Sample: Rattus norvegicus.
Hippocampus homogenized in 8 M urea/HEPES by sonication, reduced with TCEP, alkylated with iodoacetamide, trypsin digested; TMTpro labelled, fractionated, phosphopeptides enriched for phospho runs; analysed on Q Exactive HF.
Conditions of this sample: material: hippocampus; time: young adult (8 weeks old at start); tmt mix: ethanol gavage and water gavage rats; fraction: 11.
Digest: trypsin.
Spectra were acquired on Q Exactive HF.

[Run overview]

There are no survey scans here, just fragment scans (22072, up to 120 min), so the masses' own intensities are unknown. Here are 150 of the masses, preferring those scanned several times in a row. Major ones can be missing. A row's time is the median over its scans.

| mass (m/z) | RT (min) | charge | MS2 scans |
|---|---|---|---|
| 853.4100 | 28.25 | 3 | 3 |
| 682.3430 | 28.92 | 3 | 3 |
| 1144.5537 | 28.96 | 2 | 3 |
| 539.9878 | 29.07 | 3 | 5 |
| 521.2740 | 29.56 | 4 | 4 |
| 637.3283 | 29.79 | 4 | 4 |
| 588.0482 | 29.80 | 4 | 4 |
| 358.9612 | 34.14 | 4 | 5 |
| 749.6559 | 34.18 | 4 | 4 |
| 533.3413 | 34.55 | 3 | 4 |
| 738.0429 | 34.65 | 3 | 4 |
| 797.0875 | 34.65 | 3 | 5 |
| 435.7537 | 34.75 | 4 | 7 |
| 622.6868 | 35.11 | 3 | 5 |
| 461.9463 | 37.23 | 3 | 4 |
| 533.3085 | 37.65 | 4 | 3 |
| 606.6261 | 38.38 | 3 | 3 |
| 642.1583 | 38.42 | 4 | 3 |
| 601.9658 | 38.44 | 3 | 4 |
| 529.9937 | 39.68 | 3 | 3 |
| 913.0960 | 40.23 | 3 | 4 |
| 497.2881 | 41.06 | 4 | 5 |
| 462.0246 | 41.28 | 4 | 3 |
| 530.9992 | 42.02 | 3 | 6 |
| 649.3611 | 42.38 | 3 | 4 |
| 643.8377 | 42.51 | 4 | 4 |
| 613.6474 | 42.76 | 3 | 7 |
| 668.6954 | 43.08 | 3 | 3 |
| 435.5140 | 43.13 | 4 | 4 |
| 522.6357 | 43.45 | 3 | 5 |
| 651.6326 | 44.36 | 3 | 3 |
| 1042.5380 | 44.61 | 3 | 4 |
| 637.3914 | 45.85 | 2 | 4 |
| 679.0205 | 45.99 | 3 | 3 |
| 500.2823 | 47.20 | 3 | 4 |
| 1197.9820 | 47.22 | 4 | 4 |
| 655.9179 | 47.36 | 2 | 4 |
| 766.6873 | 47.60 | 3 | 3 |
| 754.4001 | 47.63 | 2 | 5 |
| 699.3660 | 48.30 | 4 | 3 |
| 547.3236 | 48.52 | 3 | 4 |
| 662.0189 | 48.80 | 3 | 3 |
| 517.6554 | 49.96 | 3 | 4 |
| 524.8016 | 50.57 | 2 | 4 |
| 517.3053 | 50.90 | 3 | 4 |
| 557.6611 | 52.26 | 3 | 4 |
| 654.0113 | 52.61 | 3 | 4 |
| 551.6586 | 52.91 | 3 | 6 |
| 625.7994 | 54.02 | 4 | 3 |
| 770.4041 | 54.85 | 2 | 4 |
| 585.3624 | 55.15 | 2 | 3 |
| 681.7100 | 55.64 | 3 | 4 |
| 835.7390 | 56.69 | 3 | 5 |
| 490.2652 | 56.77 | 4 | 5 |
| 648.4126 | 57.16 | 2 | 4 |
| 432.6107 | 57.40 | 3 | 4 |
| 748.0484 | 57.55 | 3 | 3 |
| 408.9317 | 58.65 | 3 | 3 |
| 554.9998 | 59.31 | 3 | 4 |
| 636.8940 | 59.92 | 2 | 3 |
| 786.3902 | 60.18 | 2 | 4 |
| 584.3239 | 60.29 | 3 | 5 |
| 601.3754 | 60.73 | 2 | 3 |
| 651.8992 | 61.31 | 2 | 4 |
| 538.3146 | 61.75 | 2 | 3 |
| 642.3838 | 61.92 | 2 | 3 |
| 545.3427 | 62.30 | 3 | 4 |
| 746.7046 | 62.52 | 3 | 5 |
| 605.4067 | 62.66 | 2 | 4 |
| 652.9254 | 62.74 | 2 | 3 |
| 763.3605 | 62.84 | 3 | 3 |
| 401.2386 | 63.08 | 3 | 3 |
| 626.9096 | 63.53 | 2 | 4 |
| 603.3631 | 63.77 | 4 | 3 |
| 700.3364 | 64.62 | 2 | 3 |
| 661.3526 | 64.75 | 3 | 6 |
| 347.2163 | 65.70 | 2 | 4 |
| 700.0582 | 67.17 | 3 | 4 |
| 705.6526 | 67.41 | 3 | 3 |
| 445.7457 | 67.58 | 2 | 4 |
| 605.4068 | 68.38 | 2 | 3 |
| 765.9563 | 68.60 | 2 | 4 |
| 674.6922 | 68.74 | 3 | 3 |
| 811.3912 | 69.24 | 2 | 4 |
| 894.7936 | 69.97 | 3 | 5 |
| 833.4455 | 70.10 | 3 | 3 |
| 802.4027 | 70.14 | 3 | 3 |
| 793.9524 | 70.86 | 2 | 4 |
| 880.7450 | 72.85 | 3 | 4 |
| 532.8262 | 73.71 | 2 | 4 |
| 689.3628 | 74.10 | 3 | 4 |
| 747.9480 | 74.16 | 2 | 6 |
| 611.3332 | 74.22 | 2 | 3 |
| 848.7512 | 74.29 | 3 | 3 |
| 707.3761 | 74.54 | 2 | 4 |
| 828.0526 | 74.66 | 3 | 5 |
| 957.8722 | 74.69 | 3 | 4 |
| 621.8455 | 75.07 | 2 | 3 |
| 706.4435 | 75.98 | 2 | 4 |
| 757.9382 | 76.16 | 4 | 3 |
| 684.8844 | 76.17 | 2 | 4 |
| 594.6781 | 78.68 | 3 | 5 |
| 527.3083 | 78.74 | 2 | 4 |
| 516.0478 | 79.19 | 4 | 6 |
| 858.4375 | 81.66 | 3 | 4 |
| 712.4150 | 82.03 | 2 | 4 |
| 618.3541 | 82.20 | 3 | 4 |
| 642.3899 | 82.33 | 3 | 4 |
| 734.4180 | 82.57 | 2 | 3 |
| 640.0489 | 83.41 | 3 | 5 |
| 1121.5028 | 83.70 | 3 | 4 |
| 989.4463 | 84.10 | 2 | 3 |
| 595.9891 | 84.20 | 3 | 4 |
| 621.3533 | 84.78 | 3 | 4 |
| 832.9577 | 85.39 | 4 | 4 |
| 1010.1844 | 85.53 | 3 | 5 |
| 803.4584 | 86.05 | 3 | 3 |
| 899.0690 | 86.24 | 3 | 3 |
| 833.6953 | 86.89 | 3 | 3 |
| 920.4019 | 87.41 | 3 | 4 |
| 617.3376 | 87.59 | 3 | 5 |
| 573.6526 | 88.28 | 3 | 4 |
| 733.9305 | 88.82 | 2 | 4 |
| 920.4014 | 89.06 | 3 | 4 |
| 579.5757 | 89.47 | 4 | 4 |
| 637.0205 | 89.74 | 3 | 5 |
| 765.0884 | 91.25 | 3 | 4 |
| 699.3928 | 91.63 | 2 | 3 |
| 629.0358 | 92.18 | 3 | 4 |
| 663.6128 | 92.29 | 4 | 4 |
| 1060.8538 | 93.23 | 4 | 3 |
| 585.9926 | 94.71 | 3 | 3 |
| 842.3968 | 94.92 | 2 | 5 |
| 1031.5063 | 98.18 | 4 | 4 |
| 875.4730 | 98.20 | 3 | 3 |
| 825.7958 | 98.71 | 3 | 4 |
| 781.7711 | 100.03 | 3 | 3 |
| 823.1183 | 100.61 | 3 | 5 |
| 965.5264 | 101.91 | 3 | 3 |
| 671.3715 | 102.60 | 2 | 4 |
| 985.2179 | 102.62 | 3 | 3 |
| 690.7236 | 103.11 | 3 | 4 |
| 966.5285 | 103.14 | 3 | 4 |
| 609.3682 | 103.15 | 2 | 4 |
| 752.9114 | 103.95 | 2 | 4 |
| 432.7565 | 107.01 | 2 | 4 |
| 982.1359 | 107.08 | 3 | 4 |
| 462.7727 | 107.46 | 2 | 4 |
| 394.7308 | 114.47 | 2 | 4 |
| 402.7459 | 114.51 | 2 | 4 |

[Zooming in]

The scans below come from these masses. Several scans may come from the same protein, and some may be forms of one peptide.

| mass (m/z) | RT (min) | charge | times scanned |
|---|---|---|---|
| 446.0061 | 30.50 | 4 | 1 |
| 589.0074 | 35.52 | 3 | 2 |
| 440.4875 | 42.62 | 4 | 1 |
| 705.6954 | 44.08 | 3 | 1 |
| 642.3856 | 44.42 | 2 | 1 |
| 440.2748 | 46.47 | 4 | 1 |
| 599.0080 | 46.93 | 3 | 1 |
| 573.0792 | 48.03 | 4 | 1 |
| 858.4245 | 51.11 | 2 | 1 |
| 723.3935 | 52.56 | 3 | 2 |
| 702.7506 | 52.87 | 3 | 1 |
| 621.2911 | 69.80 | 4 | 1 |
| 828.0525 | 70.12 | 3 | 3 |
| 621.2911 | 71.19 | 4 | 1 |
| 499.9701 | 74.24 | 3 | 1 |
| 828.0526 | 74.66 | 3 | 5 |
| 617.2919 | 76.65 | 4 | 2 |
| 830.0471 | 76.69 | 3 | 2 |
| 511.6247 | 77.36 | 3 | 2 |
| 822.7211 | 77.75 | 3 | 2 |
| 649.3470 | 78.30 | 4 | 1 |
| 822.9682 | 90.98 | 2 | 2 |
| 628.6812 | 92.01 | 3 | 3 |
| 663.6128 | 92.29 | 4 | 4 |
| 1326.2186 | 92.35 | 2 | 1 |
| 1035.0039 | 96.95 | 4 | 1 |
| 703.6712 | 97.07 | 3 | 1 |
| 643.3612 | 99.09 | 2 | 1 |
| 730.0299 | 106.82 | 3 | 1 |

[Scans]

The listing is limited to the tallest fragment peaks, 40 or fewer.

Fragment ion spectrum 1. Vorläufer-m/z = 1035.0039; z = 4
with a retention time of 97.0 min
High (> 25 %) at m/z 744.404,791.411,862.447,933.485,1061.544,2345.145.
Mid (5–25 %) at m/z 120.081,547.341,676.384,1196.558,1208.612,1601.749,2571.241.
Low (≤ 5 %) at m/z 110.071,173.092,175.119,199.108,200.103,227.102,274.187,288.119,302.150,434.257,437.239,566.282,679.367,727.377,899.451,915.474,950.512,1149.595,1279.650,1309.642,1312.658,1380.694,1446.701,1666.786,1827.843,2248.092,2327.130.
Potential peptides:
- [+304.2071]-EIEDAAQFATADPEPPLEELGYHIYSSDPPFEVR 99%
What each peak is:
  110.07 immonium H
  120.08 immonium F
  173.09 internal AT
  175.12 y1
  199.11 internal PE-CO
  200.10 internal AQ
  227.10 internal PE
  274.19 y2
  288.12 internal TAD
  434.26 b1
  437.24 internal EPPL
  547.34 b2
  566.28 internal PPLEE
  676.38 b3
  679.37 internal PPLEEL
  727.38 y6-NH3
  744.40 y6
  791.41 b4
  862.45 b5
  915.47 b6-H2O
  933.49 b6
  1061.54 b7
  1196.56 y10
  1208.61 b8
  1279.65 b9
  1309.64 y11
  1380.69 b10
  1446.70 y12
  1666.79 y14
  2248.09 y19
  2327.13 y20-H2O
  2345.15 y20
  2571.24 y22

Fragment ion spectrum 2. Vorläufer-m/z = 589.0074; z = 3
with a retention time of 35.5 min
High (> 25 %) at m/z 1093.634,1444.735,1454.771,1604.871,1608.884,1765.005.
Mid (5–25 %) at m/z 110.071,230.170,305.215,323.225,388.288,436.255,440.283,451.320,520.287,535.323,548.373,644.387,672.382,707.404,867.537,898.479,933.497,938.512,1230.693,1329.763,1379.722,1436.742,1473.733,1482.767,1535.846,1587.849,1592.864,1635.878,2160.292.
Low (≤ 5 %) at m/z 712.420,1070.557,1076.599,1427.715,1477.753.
Potential peptides:
- [+304.2071]-MVHPEYRPK[+304.2071] 99%
What each peak is:
  110.07 immonium H
  305.22 tag ion
  436.26 b1
  451.32 y1
  535.32 b2
  548.37 y2
  644.39 a3
  672.38 b3
  867.54 y4
  898.48 b5
  1076.60 y6-NH3
  1093.63 y6
  1230.69 y7
  1329.76 y8
  1765.01 p

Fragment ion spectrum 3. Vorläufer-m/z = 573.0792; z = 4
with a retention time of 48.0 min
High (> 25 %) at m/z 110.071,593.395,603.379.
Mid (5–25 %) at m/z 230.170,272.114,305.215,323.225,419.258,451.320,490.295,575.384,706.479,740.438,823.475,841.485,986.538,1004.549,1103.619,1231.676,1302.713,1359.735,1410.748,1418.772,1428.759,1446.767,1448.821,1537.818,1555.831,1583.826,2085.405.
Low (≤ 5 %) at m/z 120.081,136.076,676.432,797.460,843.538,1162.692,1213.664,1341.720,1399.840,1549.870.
Potential peptides:
- [+304.2071]-NAIHTYVQAGSHIAAK[+304.2071] 99%
What each peak is:
  110.07 immonium H
  136.08 immonium Y
  305.22 tag ion
  419.26 b1
  451.32 y1
  490.30 b2
  575.38 a3
  593.40 y3
  603.38 b3
  706.48 y4
  740.44 b4
  823.48 b5-H2O
  841.49 b5
  843.54 y5
  986.54 b6-H2O
  1004.55 b6
  1103.62 b7
  1213.66 b8-H2O
  1231.68 b8
  1302.71 b9
  1341.72 b10-H2O
  1359.74 b10
  1418.77 a11
  1428.76 b11-H2O
  1446.77 b11
  1448.82 y11
  1549.87 y12
  1555.83 a12
  1583.83 b12

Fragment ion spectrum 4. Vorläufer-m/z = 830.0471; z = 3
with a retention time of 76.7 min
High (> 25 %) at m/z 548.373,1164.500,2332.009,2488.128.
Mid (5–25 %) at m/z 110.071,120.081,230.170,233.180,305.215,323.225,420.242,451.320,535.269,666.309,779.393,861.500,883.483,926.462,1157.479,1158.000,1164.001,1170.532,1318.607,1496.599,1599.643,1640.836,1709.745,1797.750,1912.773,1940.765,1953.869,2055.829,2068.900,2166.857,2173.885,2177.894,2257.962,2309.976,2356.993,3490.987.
Potential peptides: not identified

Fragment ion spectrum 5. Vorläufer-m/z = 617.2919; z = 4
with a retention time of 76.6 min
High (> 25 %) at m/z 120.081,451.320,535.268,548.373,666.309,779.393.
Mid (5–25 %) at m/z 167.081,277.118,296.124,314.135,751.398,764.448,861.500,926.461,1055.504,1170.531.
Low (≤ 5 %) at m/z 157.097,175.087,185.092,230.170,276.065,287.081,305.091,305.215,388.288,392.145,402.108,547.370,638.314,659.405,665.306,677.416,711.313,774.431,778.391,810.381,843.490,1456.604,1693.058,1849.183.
Potential peptides:
- [+304.2071]-DDMIFEDC[+57.0215]GSMPSEPK[+304.2071] 99%
What each peak is:
  120.08 immonium F
  157.10 internal PS-CO
  167.08 internal PS-H2O
  185.09 internal PS
  276.07 internal DC[+57.0215]
  277.12 internal FE
  287.08 internal C[+57.0215]GS-H2O
  296.12 internal PSE-H2O
  305.09 internal C[+57.0215]GS
  305.22 tag ion
  314.14 internal PSE
  392.15 internal FED
  451.32 y1
  535.27 b2
  548.37 y2
  638.31 a3
  659.41 y3-H2O
  666.31 b3
  677.42 y3
  751.40 a4
  764.45 y4
  779.39 b4
  843.49 y5-H2O
  861.50 y5
  926.46 b5
  1055.50 b6
  1170.53 b7
  1456.60 b10-H2O

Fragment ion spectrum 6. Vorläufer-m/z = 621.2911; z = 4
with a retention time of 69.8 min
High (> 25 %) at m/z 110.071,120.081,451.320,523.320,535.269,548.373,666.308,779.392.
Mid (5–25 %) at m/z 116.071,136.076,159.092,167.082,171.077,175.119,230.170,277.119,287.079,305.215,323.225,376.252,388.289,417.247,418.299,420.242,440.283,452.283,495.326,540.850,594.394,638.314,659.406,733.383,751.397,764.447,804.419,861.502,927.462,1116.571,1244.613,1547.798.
Relative to scan 5, the neutral mass is about 16.00 Da heavier. The peaks in common include scan 5's b2, b3, b4, y1, y2, y4 and y5.
Potential peptides:
- [+304.2071]-DDMIFEDC[+57.0215]GSM[+15.9949]PSEPK[+304.2071] 99%
What each peak is:
  120.08 immonium F
  277.12 internal FE
  305.22 tag ion
  420.24 b1
  451.32 y1
  535.27 b2
  548.37 y2
  638.31 a3
  659.41 y3-H2O
  666.31 b3
  751.40 a4
  764.45 y4
  779.39 b4
  861.50 y5

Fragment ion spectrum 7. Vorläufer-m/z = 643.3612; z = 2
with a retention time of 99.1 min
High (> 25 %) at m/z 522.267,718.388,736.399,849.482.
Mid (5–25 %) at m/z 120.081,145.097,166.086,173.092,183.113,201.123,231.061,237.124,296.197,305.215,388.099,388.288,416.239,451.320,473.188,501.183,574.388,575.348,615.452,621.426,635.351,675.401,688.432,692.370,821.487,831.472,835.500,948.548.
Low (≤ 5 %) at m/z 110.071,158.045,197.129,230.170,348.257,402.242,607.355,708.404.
Potential peptides:
- [+304.2071]-GC[+57.0215]LTLVTAF 99%
What each peak is:
  120.08 immonium F
  145.10 internal TA-CO
  166.09 y1
  173.09 internal TA
  183.11 internal VT-H2O
  201.12 internal VT
  237.12 y2
  305.22 tag ion
  522.27 b2
  607.36 a3
  635.35 b3
  708.40 a4
  718.39 b4-H2O
  736.40 b4
  821.49 a5
  831.47 b5-H2O
  849.48 b5
  948.55 b6

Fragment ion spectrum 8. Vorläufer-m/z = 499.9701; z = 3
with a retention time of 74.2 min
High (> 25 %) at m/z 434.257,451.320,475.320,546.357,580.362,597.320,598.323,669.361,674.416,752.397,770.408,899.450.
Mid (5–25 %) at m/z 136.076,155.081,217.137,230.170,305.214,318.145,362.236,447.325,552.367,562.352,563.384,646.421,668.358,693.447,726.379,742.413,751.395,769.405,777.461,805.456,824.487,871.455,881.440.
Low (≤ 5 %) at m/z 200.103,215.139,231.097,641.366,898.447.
Potential peptides:
- [+304.2071]-GIAQMLEK[+304.2071] 99%
What each peak is:
  200.10 internal AQ
  305.21 tag ion
  362.24 b1
  447.33 a2
  451.32 y1
  475.32 b2
  546.36 b3
  562.35 y2-H2O
  580.36 y2
  646.42 a4
  674.42 b4
  693.45 y3
  777.46 a5
  805.46 b5
  824.49 y4

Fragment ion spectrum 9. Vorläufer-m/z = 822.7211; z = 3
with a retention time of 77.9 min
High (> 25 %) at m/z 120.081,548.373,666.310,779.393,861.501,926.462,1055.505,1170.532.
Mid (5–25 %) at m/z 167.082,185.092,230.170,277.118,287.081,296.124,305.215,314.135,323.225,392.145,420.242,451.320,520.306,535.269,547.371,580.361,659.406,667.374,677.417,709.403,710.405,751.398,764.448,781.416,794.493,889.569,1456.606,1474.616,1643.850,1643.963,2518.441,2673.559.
Same neutral mass as scan 5, in a different charge state. Recurring here: scan 5's b5, b6, b7, y1, y2, y3, y4 and y5.
Potential peptides:
- [+304.2071]-DDMIFEDC[+57.0215]GSMPSEPK[+304.2071] 99%
What each peak is:
  120.08 immonium F
  167.08 internal PS-H2O
  185.09 internal PS
  277.12 internal FE
  296.12 internal PSE-H2O
  305.22 tag ion
  314.14 internal PSE
  392.15 internal FED
  420.24 b1
  451.32 y1
  535.27 b2
  548.37 y2
  659.41 y3-H2O
  666.31 b3
  677.42 y3
  751.40 a4
  764.45 y4
  779.39 b4
  861.50 y5
  926.46 b5
  1055.51 b6
  1170.53 b7
  1456.61 b10-H2O
  1474.62 b10

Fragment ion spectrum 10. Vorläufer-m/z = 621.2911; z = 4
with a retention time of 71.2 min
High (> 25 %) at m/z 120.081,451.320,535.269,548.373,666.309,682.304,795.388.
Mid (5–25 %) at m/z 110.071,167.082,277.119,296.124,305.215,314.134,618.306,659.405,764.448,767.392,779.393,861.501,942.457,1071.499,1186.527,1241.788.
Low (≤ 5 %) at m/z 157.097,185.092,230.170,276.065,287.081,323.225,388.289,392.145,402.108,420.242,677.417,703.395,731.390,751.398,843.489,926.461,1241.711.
Same precursor as scan 6. A modification may sit on another residue here, which would move the fragments between the two sites. Shared peaks include scan 6's b1, b2, y1, y2, y4 and y5.
Potential peptides:
- [+304.2071]-DDM[+15.9949]IFEDC[+57.0215]GSMPSEPK[+304.2071] 99%
What each peak is:
  120.08 immonium F
  157.10 internal PS-CO
  167.08 internal PS-H2O
  185.09 internal PS
  276.07 internal DC[+57.0215]
  277.12 internal FE
  296.12 internal PSE-H2O
  305.22 tag ion
  314.13 internal PSE
  392.15 internal FED
  420.24 b1
  451.32 y1
  535.27 b2
  548.37 y2
  618.31 b3-CH4SO
  659.41 y3-H2O
  677.42 y3
  682.30 b3
  731.39 b4-CH4SO
  764.45 y4
  767.39 a4
  795.39 b4
  843.49 y5-H2O
  861.50 y5
  942.46 b5
  1071.50 b6
  1186.53 b7

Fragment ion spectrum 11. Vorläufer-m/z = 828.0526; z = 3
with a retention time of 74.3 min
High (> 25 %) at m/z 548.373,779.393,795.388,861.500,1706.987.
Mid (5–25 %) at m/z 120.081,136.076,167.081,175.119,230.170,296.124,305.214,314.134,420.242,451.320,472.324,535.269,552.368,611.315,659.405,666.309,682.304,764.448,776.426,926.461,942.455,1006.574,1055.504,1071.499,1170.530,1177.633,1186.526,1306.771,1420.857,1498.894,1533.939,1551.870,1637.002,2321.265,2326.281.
Same neutral mass as scan 6, in a different charge state, but 4 min later. Shared peaks include scan 6's b1, b2, b3, b4, y1, y2, y4 and y5.
Potential peptides:
- [+304.2071]-DDMIFEDC[+57.0215]GSM[+15.9949]PSEPK[+304.2071] 65%
- [+304.2071]-DDM[+15.9949]IFEDC[+57.0215]GSMPSEPK[+304.2071] 30%
What each peak is, taking the likeliest candidate:
  120.08 immonium F
  296.12 internal PSE-H2O
  305.21 tag ion
  314.13 internal PSE
  420.24 b1
  451.32 y1
  535.27 b2
  548.37 y2
  659.41 y3-H2O
  666.31 b3
  764.45 y4
  779.39 b4
  861.50 y5
  926.46 b5
  1055.50 b6
  1170.53 b7

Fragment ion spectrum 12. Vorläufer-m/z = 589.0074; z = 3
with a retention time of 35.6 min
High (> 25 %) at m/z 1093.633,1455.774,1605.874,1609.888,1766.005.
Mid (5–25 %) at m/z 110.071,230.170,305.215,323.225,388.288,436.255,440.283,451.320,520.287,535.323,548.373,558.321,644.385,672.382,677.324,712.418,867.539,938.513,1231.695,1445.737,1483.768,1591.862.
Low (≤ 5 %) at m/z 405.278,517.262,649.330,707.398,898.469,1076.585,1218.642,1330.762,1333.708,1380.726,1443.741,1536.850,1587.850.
The same precursor as scan 2 and at about the same time. Recurring here: scan 2's b1, b2, b3, b5, y1, y2, y4 and y6.
Potential peptides:
- [+304.2071]-MVHPEYRPK[+304.2071] 99%
What each peak is:
  110.07 immonium H
  305.22 tag ion
  436.26 b1
  451.32 y1
  535.32 b2
  548.37 y2
  644.39 a3
  672.38 b3
  867.54 y4
  898.47 b5
  1093.63 y6

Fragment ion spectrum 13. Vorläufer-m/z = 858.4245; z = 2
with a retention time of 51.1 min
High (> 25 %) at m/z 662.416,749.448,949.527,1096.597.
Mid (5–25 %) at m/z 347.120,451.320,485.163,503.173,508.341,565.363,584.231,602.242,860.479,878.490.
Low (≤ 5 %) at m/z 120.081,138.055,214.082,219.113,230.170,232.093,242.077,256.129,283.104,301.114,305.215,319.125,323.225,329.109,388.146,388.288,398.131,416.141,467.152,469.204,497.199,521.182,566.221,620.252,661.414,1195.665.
Potential peptides:
- DSGSSSVFAESPGGK[+304.2071] 99%
What each peak is:
  120.08 immonium F
  219.11 internal FA
  232.09 a3
  242.08 b3-H2O
  305.22 tag ion
  319.13 a4
  329.11 b4-H2O
  347.12 b4
  416.14 b5-H2O
  451.32 y1
  503.17 b6-H2O
  508.34 y2
  521.18 b6
  565.36 y3
  602.24 b7-H2O
  620.25 b7
  662.42 y4
  749.45 y5
  860.48 y6-H2O
  878.49 y6
  949.53 y7
  1096.60 y8
  1195.67 y9

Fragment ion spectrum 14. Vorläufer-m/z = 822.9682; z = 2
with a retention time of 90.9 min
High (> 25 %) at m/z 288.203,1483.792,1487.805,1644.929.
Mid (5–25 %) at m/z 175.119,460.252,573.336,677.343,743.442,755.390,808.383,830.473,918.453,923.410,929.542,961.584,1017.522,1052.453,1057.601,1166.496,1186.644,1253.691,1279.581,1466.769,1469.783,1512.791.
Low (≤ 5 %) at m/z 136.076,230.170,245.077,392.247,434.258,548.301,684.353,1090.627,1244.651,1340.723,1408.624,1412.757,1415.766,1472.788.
Potential peptides:
- [+304.2071]-SYEAYVLNIIR 99%
What each peak is:
  136.08 immonium Y
  175.12 y1
  288.20 y2
  392.25 b1
  684.35 b3
  755.39 b4
  918.45 b5
  961.58 y8
  1017.52 b6
  1090.63 y9
  1244.65 b8
  1253.69 y10
  1644.93 p

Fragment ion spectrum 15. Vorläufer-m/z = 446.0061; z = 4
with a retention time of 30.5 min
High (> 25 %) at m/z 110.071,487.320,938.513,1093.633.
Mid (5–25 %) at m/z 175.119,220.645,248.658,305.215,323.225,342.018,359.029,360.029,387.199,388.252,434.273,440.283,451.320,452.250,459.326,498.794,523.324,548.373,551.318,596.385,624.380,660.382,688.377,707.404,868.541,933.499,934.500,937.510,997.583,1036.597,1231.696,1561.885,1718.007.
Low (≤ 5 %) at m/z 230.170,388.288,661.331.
Compared with scan 2, the neutral mass is about 15.99 Da heavier. The peaks in common include that scan's y1, y2 and y6. Shifted by that mass: that scan's b1 to 452.25, b2 to 551.32, b3 to 688.38.
Potential peptides:
- [+304.2071]-M[+15.9949]VHPEYRPK[+304.2071] 99%
What each peak is:
  110.07 immonium H
  305.22 tag ion
  434.27 y4^2+
  451.32 y1
  452.25 b1
  487.32 b2-CH4SO
  498.79 y5^2+
  523.32 a2
  548.37 y2
  551.32 b2
  624.38 b3-CH4SO
  660.38 a3
  688.38 b3
  1093.63 y6

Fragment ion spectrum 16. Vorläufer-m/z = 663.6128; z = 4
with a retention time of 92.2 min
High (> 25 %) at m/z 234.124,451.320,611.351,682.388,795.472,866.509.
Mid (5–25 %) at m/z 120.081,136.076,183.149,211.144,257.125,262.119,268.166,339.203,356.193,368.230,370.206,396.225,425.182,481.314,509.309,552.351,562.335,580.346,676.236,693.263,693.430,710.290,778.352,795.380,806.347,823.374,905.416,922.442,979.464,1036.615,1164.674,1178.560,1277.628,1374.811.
Potential peptides:
- NFYGGNGIVGAQVPLGAGIALAC[+57.0215]K[+304.2071] 99%
What each peak is:
  120.08 immonium F
  136.08 immonium Y
  183.15 internal PL-CO
  211.14 internal PL
  234.12 a2
  257.13 internal GAQ
  262.12 b2
  268.17 internal PLG
  339.20 internal PLGA
  356.19 internal VGAQ
  396.23 internal AQVP
  425.18 b3
  451.32 y1
  509.31 internal PLGAGI
  611.35 y2
  682.39 y3
  693.26 b7-NH3
  710.29 b7
  795.38 a8
  795.47 y4
  806.35 b8-NH3
  823.37 b8
  866.51 y5
  905.42 b9-NH3
  922.44 b9
  979.46 b10
  1036.62 y7
  1164.67 y9
  1178.56 b12
  1277.63 b13
  1374.81 y11

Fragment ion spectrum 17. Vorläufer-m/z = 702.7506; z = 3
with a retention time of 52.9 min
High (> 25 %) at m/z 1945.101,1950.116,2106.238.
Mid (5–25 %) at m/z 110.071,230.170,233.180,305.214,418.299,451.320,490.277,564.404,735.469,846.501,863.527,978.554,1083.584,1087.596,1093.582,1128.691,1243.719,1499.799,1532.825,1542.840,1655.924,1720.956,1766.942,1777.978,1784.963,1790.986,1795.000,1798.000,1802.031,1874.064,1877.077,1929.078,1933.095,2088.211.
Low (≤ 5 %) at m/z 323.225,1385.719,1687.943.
Potential peptides:
- [+304.2071]-LYK[+304.2071]DDQGNLK[+304.2071] 99%
What each peak is:
  305.21 tag ion
  418.30 b1
  451.32 y1
  564.40 y2
  735.47 y4
  846.50 y5-NH3
  863.53 y5
  978.55 y6
  1093.58 y7
  1128.69 b4
  1243.72 b5
  1542.84 b8
  1655.92 b9
  2106.24 p

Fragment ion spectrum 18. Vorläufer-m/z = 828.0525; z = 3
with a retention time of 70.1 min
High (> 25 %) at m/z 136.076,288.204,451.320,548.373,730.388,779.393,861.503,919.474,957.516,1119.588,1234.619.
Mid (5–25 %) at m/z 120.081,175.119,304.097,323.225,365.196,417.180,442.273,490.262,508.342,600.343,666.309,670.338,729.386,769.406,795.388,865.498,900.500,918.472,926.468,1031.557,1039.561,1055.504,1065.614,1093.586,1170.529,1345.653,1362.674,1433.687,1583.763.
Same neutral mass as scan 6, at another charge and at about the same time. Shared peaks include that scan's b3, b4, y1, y2 and y5.
Potential peptides:
- [+304.2071]-DDMIFEDC[+57.0215]GSM[+15.9949]PSEPK[+304.2071] 99%
What each peak is:
  120.08 immonium F
  451.32 y1
  548.37 y2
  666.31 b3
  779.39 b4
  861.50 y5
  926.47 b5
  1055.50 b6
  1170.53 b7

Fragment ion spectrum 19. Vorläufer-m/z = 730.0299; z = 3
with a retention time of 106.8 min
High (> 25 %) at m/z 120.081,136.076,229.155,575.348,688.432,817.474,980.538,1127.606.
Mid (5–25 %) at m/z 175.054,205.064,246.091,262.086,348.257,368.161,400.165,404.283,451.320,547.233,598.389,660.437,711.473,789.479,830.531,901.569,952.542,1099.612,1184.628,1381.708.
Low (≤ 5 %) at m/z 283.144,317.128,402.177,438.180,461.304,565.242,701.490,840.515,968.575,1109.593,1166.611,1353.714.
Potential peptides:
- [+304.2071]-VGNIEYFGM[+15.9949]GGFYGFPL 99%
What each peak is:
  120.08 immonium F
  136.08 immonium Y
  205.06 internal GM[+15.9949]
  229.16 y2
  262.09 internal GM[+15.9949]G
  368.16 internal YFG
  404.28 b1
  461.30 b2
  575.35 b3
  660.44 a4
  688.43 b4
  789.48 a5
  817.47 b5
  952.54 a6
  980.54 b6
  1099.61 a7
  1109.59 b7-H2O
  1127.61 b7
  1166.61 b8-H2O
  1184.63 b8
  1381.71 b11-CH4SO

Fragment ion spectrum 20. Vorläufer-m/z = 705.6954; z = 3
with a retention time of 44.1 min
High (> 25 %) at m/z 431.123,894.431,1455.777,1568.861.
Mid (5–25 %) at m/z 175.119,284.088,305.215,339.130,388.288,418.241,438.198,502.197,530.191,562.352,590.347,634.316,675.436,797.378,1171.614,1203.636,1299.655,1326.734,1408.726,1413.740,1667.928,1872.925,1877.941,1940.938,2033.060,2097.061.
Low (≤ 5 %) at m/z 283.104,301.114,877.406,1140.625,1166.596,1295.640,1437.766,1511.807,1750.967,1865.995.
Potential peptides:
- QGDM[+15.9949]VLEK[+304.2071]PYSEATAR 99%
What each peak is:
  175.12 y1
  283.10 b3-H2O
  284.09 b3-NH3
  301.11 b3
  305.22 tag ion
  418.24 y4
  431.12 b4-NH3
  530.19 b5-NH3
  562.35 internal EK[+304.2071]
  634.32 y6
  675.44 internal LEK[+304.2071]
  797.38 y7
  877.41 y8-NH3
  894.43 y8
  1203.64 b8-H2O
  1326.73 y9
  1437.77 y10-H2O
  1455.78 y10
  1568.86 y11
  1667.93 y12
  1750.97 y13-CH4SO
  1866.00 y14-CH4SO

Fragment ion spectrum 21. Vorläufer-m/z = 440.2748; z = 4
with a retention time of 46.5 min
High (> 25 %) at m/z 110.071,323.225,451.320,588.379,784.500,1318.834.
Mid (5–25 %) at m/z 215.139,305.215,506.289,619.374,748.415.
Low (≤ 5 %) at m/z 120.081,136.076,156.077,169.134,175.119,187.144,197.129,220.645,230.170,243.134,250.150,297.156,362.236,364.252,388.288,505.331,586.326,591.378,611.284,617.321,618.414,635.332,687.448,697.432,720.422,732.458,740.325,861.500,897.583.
Potential peptides:
- [+304.2071]-LENSIIPVHK[+304.2071] 99%
What each peak is:
  110.07 immonium H
  305.22 tag ion
  451.32 y1
  588.38 y2
  687.45 y3
  720.42 a4
  748.42 b4
  784.50 y4
  861.50 b5
  897.58 y5

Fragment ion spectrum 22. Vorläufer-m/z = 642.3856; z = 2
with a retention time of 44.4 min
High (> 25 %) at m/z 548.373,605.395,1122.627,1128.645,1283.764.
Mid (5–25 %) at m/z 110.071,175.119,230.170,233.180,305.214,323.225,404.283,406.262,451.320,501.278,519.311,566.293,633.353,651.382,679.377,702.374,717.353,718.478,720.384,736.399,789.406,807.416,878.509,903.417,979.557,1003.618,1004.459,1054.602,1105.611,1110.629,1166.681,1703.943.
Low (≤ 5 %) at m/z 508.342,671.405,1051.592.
Potential peptides:
- [+304.2071]-VMGSGPK[+304.2071] 95%
What each peak is:
  305.21 tag ion
  404.28 b1
  451.32 y1
  548.37 y2
  605.40 y3
  651.38 a4
  679.38 b4
  736.40 b5
  1283.76 p
Likely also present: [+304.2071]-VDNSSLTGESEPQTR (3+, m/z 641.99): y1 175.12, y4 501.28, b2 519.31, b3 633.35, y6 717.35, b4 720.38, b5 807.42, y8 903.42, y9 1004.46

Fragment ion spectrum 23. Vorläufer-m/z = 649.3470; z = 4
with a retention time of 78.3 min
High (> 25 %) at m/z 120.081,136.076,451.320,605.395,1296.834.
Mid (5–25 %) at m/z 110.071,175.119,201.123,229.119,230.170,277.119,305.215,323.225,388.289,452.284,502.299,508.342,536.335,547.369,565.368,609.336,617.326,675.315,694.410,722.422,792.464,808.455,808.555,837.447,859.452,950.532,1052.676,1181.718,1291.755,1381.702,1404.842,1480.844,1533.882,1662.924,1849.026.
Potential peptides:
- M[+15.9949]VNSNLASVEELK[+304.2071]EIDVEVR 99%
What each peak is:
  175.12 y1
  305.22 tag ion
  502.30 y4
  617.33 y5
  675.32 b6
  694.41 y9-NH3^2+
  859.45 y7
  1291.76 y8
  1404.84 y9
  1533.88 y10
  1662.92 y11
  1849.03 y13

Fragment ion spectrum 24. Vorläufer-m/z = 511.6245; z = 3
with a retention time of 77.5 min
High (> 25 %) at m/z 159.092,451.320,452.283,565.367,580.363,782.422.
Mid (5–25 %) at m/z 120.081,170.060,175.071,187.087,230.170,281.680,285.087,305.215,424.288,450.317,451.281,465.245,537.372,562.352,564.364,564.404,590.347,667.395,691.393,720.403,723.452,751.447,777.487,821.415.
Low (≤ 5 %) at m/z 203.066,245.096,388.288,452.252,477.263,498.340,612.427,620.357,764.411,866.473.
Potential peptides:
- [+304.2071]-FIWN[+0.9840]SEK[+304.2071] 99%
What each peak is:
  120.08 immonium F
  159.09 immonium W
  175.07 internal N[+0.9840]S-CO
  203.07 internal N[+0.9840]S
  281.68 y2-H2O^2+
  305.22 tag ion
  424.29 a1
  451.32 y1
  452.28 b1
  537.37 a2
  562.35 y2-H2O
  565.37 b2
  580.36 y2
  667.40 y3
  723.45 a3
  751.45 b3
  764.41 y4-H2O
  782.42 y4
  866.47 b4

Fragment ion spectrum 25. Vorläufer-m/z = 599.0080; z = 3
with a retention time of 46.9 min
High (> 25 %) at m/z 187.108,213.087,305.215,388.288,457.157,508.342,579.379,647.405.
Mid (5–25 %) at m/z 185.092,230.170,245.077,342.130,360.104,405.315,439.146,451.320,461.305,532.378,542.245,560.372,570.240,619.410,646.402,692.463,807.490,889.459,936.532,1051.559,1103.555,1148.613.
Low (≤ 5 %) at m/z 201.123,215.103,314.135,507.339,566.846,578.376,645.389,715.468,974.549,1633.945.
Potential peptides:
- DVK[+304.2071]PDEDLAGK[+304.2071] 99%
What each peak is:
  185.09 internal PD-CO
  187.11 a2
  213.09 internal PD
  215.10 b2
  245.08 internal DE
  305.22 tag ion
  342.13 internal PDE
  360.10 internal DED
  451.32 y1
  457.16 internal PDED
  508.34 y2
  532.38 internal VK[+304.2071]
  570.24 internal PDEDL
  579.38 y3
  619.41 a3
  645.39 internal K[+304.2071]PD
  647.41 b3
  692.46 y4
  807.49 y5
  936.53 y6
  1051.56 y7
  1103.56 b7
  1148.61 y8

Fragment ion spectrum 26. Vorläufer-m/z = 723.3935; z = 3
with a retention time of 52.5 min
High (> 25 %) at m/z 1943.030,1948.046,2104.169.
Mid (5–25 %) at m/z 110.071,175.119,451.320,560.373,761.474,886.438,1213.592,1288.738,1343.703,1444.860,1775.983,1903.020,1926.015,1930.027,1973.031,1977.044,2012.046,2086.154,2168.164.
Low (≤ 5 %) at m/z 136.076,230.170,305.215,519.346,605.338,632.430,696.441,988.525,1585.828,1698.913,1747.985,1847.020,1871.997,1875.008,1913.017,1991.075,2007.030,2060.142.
Potential peptides:
- [+304.2071]-TILEITSRPQASSSAM[+15.9949]R 90%
What each peak is:
  175.12 y1
  305.22 tag ion
  519.35 b2
  632.43 b3
  761.47 b4
  886.44 y9-CH4SO
  988.53 b16-H2O^2+
  1343.70 y13-CH4SO
  1585.83 y15-CH4SO
  1698.91 y16-CH4SO
  1747.99 a14
  1775.98 b14
  1847.02 b15
  1977.04 b16-NH3
  2168.16 p

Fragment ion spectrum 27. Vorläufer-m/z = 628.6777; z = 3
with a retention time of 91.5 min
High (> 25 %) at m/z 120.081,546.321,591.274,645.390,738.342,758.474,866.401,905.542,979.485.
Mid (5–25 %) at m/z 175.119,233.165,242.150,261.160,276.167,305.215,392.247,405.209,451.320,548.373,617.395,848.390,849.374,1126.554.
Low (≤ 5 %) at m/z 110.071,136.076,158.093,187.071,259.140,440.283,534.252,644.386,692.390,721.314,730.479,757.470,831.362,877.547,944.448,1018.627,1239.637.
Potential peptides:
- [+304.2071]-SPGVLFLQFGEETR 99%
What each peak is:
  120.08 immonium F
  158.09 y1-NH3
  175.12 y1
  187.07 internal GE
  233.17 internal LF-CO
  242.15 internal LQ
  259.14 y2-NH3
  261.16 internal LF
  276.17 y2
  305.22 tag ion
  392.25 b1
  405.21 y3
  534.25 y4
  546.32 b3
  591.27 y5
  617.40 a4
  645.39 b4
  721.31 y6-NH3
  730.48 a5
  738.34 y6
  758.47 b5
  848.39 y7-H2O
  849.37 y7-NH3
  866.40 y7
  877.55 a6
  905.54 b6
  979.49 y8
  1018.63 b7
  1126.55 y9
  1239.64 y10

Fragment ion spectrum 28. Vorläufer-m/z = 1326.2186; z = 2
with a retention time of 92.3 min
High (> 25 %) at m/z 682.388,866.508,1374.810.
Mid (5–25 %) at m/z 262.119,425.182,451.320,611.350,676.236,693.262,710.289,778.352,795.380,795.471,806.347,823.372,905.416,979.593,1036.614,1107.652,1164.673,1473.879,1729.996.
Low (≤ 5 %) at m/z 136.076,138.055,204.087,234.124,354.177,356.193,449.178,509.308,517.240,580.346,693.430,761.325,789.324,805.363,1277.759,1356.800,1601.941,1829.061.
Same neutral mass as scan 16, in a different charge state and at about the same time. Shared peaks include that scan's y1, y2, y3, y4, y5, y7, y9 and y11.
Potential peptides:
- NFYGGNGIVGAQVPLGAGIALAC[+57.0215]K[+304.2071] 99%
What each peak is:
  136.08 immonium Y
  234.12 a2
  262.12 b2
  356.19 internal VGAQ
  425.18 b3
  451.32 y1
  509.31 internal PLGAGI
  611.35 y2
  682.39 y3
  693.26 b7-NH3
  710.29 b7
  795.38 a8
  795.47 y4
  805.36 b8-H2O
  806.35 b8-NH3
  823.37 b8
  866.51 y5
  905.42 b9-NH3
  979.59 y6
  1036.61 y7
  1107.65 y8
  1164.67 y9
  1277.76 y10
  1374.81 y11
  1473.88 y12
  1601.94 y13
  1730.00 y15
  1829.06 y16

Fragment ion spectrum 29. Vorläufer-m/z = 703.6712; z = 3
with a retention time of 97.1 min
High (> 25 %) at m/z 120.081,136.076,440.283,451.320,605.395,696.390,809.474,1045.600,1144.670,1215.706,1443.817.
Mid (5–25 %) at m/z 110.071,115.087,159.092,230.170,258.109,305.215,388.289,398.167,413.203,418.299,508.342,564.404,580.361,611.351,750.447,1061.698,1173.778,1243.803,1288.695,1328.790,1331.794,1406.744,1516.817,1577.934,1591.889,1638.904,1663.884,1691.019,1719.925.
Potential peptides: unidentified

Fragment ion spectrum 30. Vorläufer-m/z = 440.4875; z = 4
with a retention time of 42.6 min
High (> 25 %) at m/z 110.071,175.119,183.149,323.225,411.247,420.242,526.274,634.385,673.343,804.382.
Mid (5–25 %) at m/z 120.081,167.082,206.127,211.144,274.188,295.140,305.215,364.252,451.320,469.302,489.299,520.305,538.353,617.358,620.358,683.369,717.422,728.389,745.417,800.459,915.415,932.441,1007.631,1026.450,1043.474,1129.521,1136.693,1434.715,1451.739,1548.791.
Potential peptides:
- [+304.2071]-PLPSQQMFDHVR 99%
What each peak is:
  110.07 immonium H
  120.08 immonium F
  175.12 y1
  183.15 internal LP-CO
  206.13 y3^2+
  211.14 internal LP
  274.19 y2
  305.22 tag ion
  411.25 y3
  526.27 y4
  673.34 y5
  804.38 y6
  915.42 y7-NH3
  932.44 y7
  1043.47 y8-NH3
  1129.52 y9-H2O

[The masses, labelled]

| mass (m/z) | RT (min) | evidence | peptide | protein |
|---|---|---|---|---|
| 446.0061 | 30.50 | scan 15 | [+304.2071]-M[+15.9949]VHPEYRPK[+304.2071] | Csnk2b |
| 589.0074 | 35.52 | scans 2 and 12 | [+304.2071]-MVHPEYRPK[+304.2071] | Csnk2b |
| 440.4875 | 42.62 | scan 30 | [+304.2071]-PLPSQQMFDHVR | Tmx3 |
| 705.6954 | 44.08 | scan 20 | QGDM[+15.9949]VLEK[+304.2071]PYSEATAR | Afg3l2 |
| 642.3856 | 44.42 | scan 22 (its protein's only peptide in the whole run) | [+304.2071]-VMGSGPK[+304.2071] | Smg8 (rests on one peptide) |
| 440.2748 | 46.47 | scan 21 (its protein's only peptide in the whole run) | [+304.2071]-LENSIIPVHK[+304.2071] | Exoc7 (rests on one peptide) |
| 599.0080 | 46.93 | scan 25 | DVK[+304.2071]PDEDLAGK[+304.2071] | Srcin1 |
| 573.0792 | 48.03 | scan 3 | [+304.2071]-NAIHTYVQAGSHIAAK[+304.2071] | Cat |
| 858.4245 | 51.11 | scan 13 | DSGSSSVFAESPGGK[+304.2071] | Srcin1 |
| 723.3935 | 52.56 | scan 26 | [+304.2071]-TILEITSRPQASSSAM[+15.9949]R | Dock4 |
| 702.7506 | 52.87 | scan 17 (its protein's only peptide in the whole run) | [+304.2071]-LYK[+304.2071]DDQGNLK[+304.2071] | Htatsf1 (rests on one peptide) |
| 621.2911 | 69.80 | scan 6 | [+304.2071]-DDMIFEDC[+57.0215]GSM[+15.9949]PSEPK[+304.2071] | Atp1b1 |
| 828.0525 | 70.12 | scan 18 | [+304.2071]-DDMIFEDC[+57.0215]GSM[+15.9949]PSEPK[+304.2071] | Atp1b1 |
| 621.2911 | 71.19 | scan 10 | [+304.2071]-DDM[+15.9949]IFEDC[+57.0215]GSMPSEPK[+304.2071] | Atp1b1 |
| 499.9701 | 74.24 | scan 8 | [+304.2071]-GIAQMLEK[+304.2071] | Csnk2b |
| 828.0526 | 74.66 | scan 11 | [+304.2071]-DDMIFEDC[+57.0215]GSM[+15.9949]PSEPK[+304.2071] (site uncertain) | Atp1b1 |
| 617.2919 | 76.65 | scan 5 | [+304.2071]-DDMIFEDC[+57.0215]GSMPSEPK[+304.2071] | Atp1b1 |
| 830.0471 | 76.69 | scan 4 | unassigned | - |
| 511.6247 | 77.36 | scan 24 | [+304.2071]-FIWN[+0.9840]SEK[+304.2071] | Atp1b1 |
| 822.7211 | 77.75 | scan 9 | [+304.2071]-DDMIFEDC[+57.0215]GSMPSEPK[+304.2071] | Atp1b1 |
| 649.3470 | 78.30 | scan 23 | M[+15.9949]VNSNLASVEELK[+304.2071]EIDVEVR | Pdha1 |
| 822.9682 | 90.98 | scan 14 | [+304.2071]-SYEAYVLNIIR | Atp1b1 |
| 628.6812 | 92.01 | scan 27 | [+304.2071]-SPGVLFLQFGEETR | Srcin1 |
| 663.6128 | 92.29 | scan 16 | NFYGGNGIVGAQVPLGAGIALAC[+57.0215]K[+304.2071] | Pdha1 |
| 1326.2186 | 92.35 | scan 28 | NFYGGNGIVGAQVPLGAGIALAC[+57.0215]K[+304.2071] | Pdha1 |
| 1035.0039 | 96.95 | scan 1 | [+304.2071]-EIEDAAQFATADPEPPLEELGYHIYSSDPPFEVR | Pdha1 |
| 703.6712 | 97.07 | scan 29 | unassigned | - |
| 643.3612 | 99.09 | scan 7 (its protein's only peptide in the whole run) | [+304.2071]-GC[+57.0215]LTLVTAF | Ndor1 (rests on one peptide) |
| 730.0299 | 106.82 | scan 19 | [+304.2071]-VGNIEYFGM[+15.9949]GGFYGFPL | Atp1b1 |

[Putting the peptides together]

- Scans 1, 16, 23 and 28: 3 peptides of Pyruvate dehydrogenase E1 component subunit alpha, somatic form, mitochondrial (Pdha1, P26284). These scans cover residues 159-182, 324-343 and 345-378 of its 390 residues.
- Scans 2, 8, 12 and 15: 2 peptides of Casein kinase II subunit beta (Csnk2b, P67874). These scans cover residues 93-100 and 169-177 of its 215 residues.
- Scans 5, 6, 9, 10, 11, 14, 18, 19 and 24: 4 peptides of Sodium/potassium-transporting ATPase subunit beta-1 (Atp1b1, P07340). These scans cover residues 15-21, 97-107, 119-134 and 225-241 of its 304 residues.
- Scans 13, 25 and 27: 3 peptides of SRC kinase signaling inhibitor 1 (Srcin1, Q9QXY2). These scans cover residues 214-227, 408-418 and 546-560 of its 1197 residues.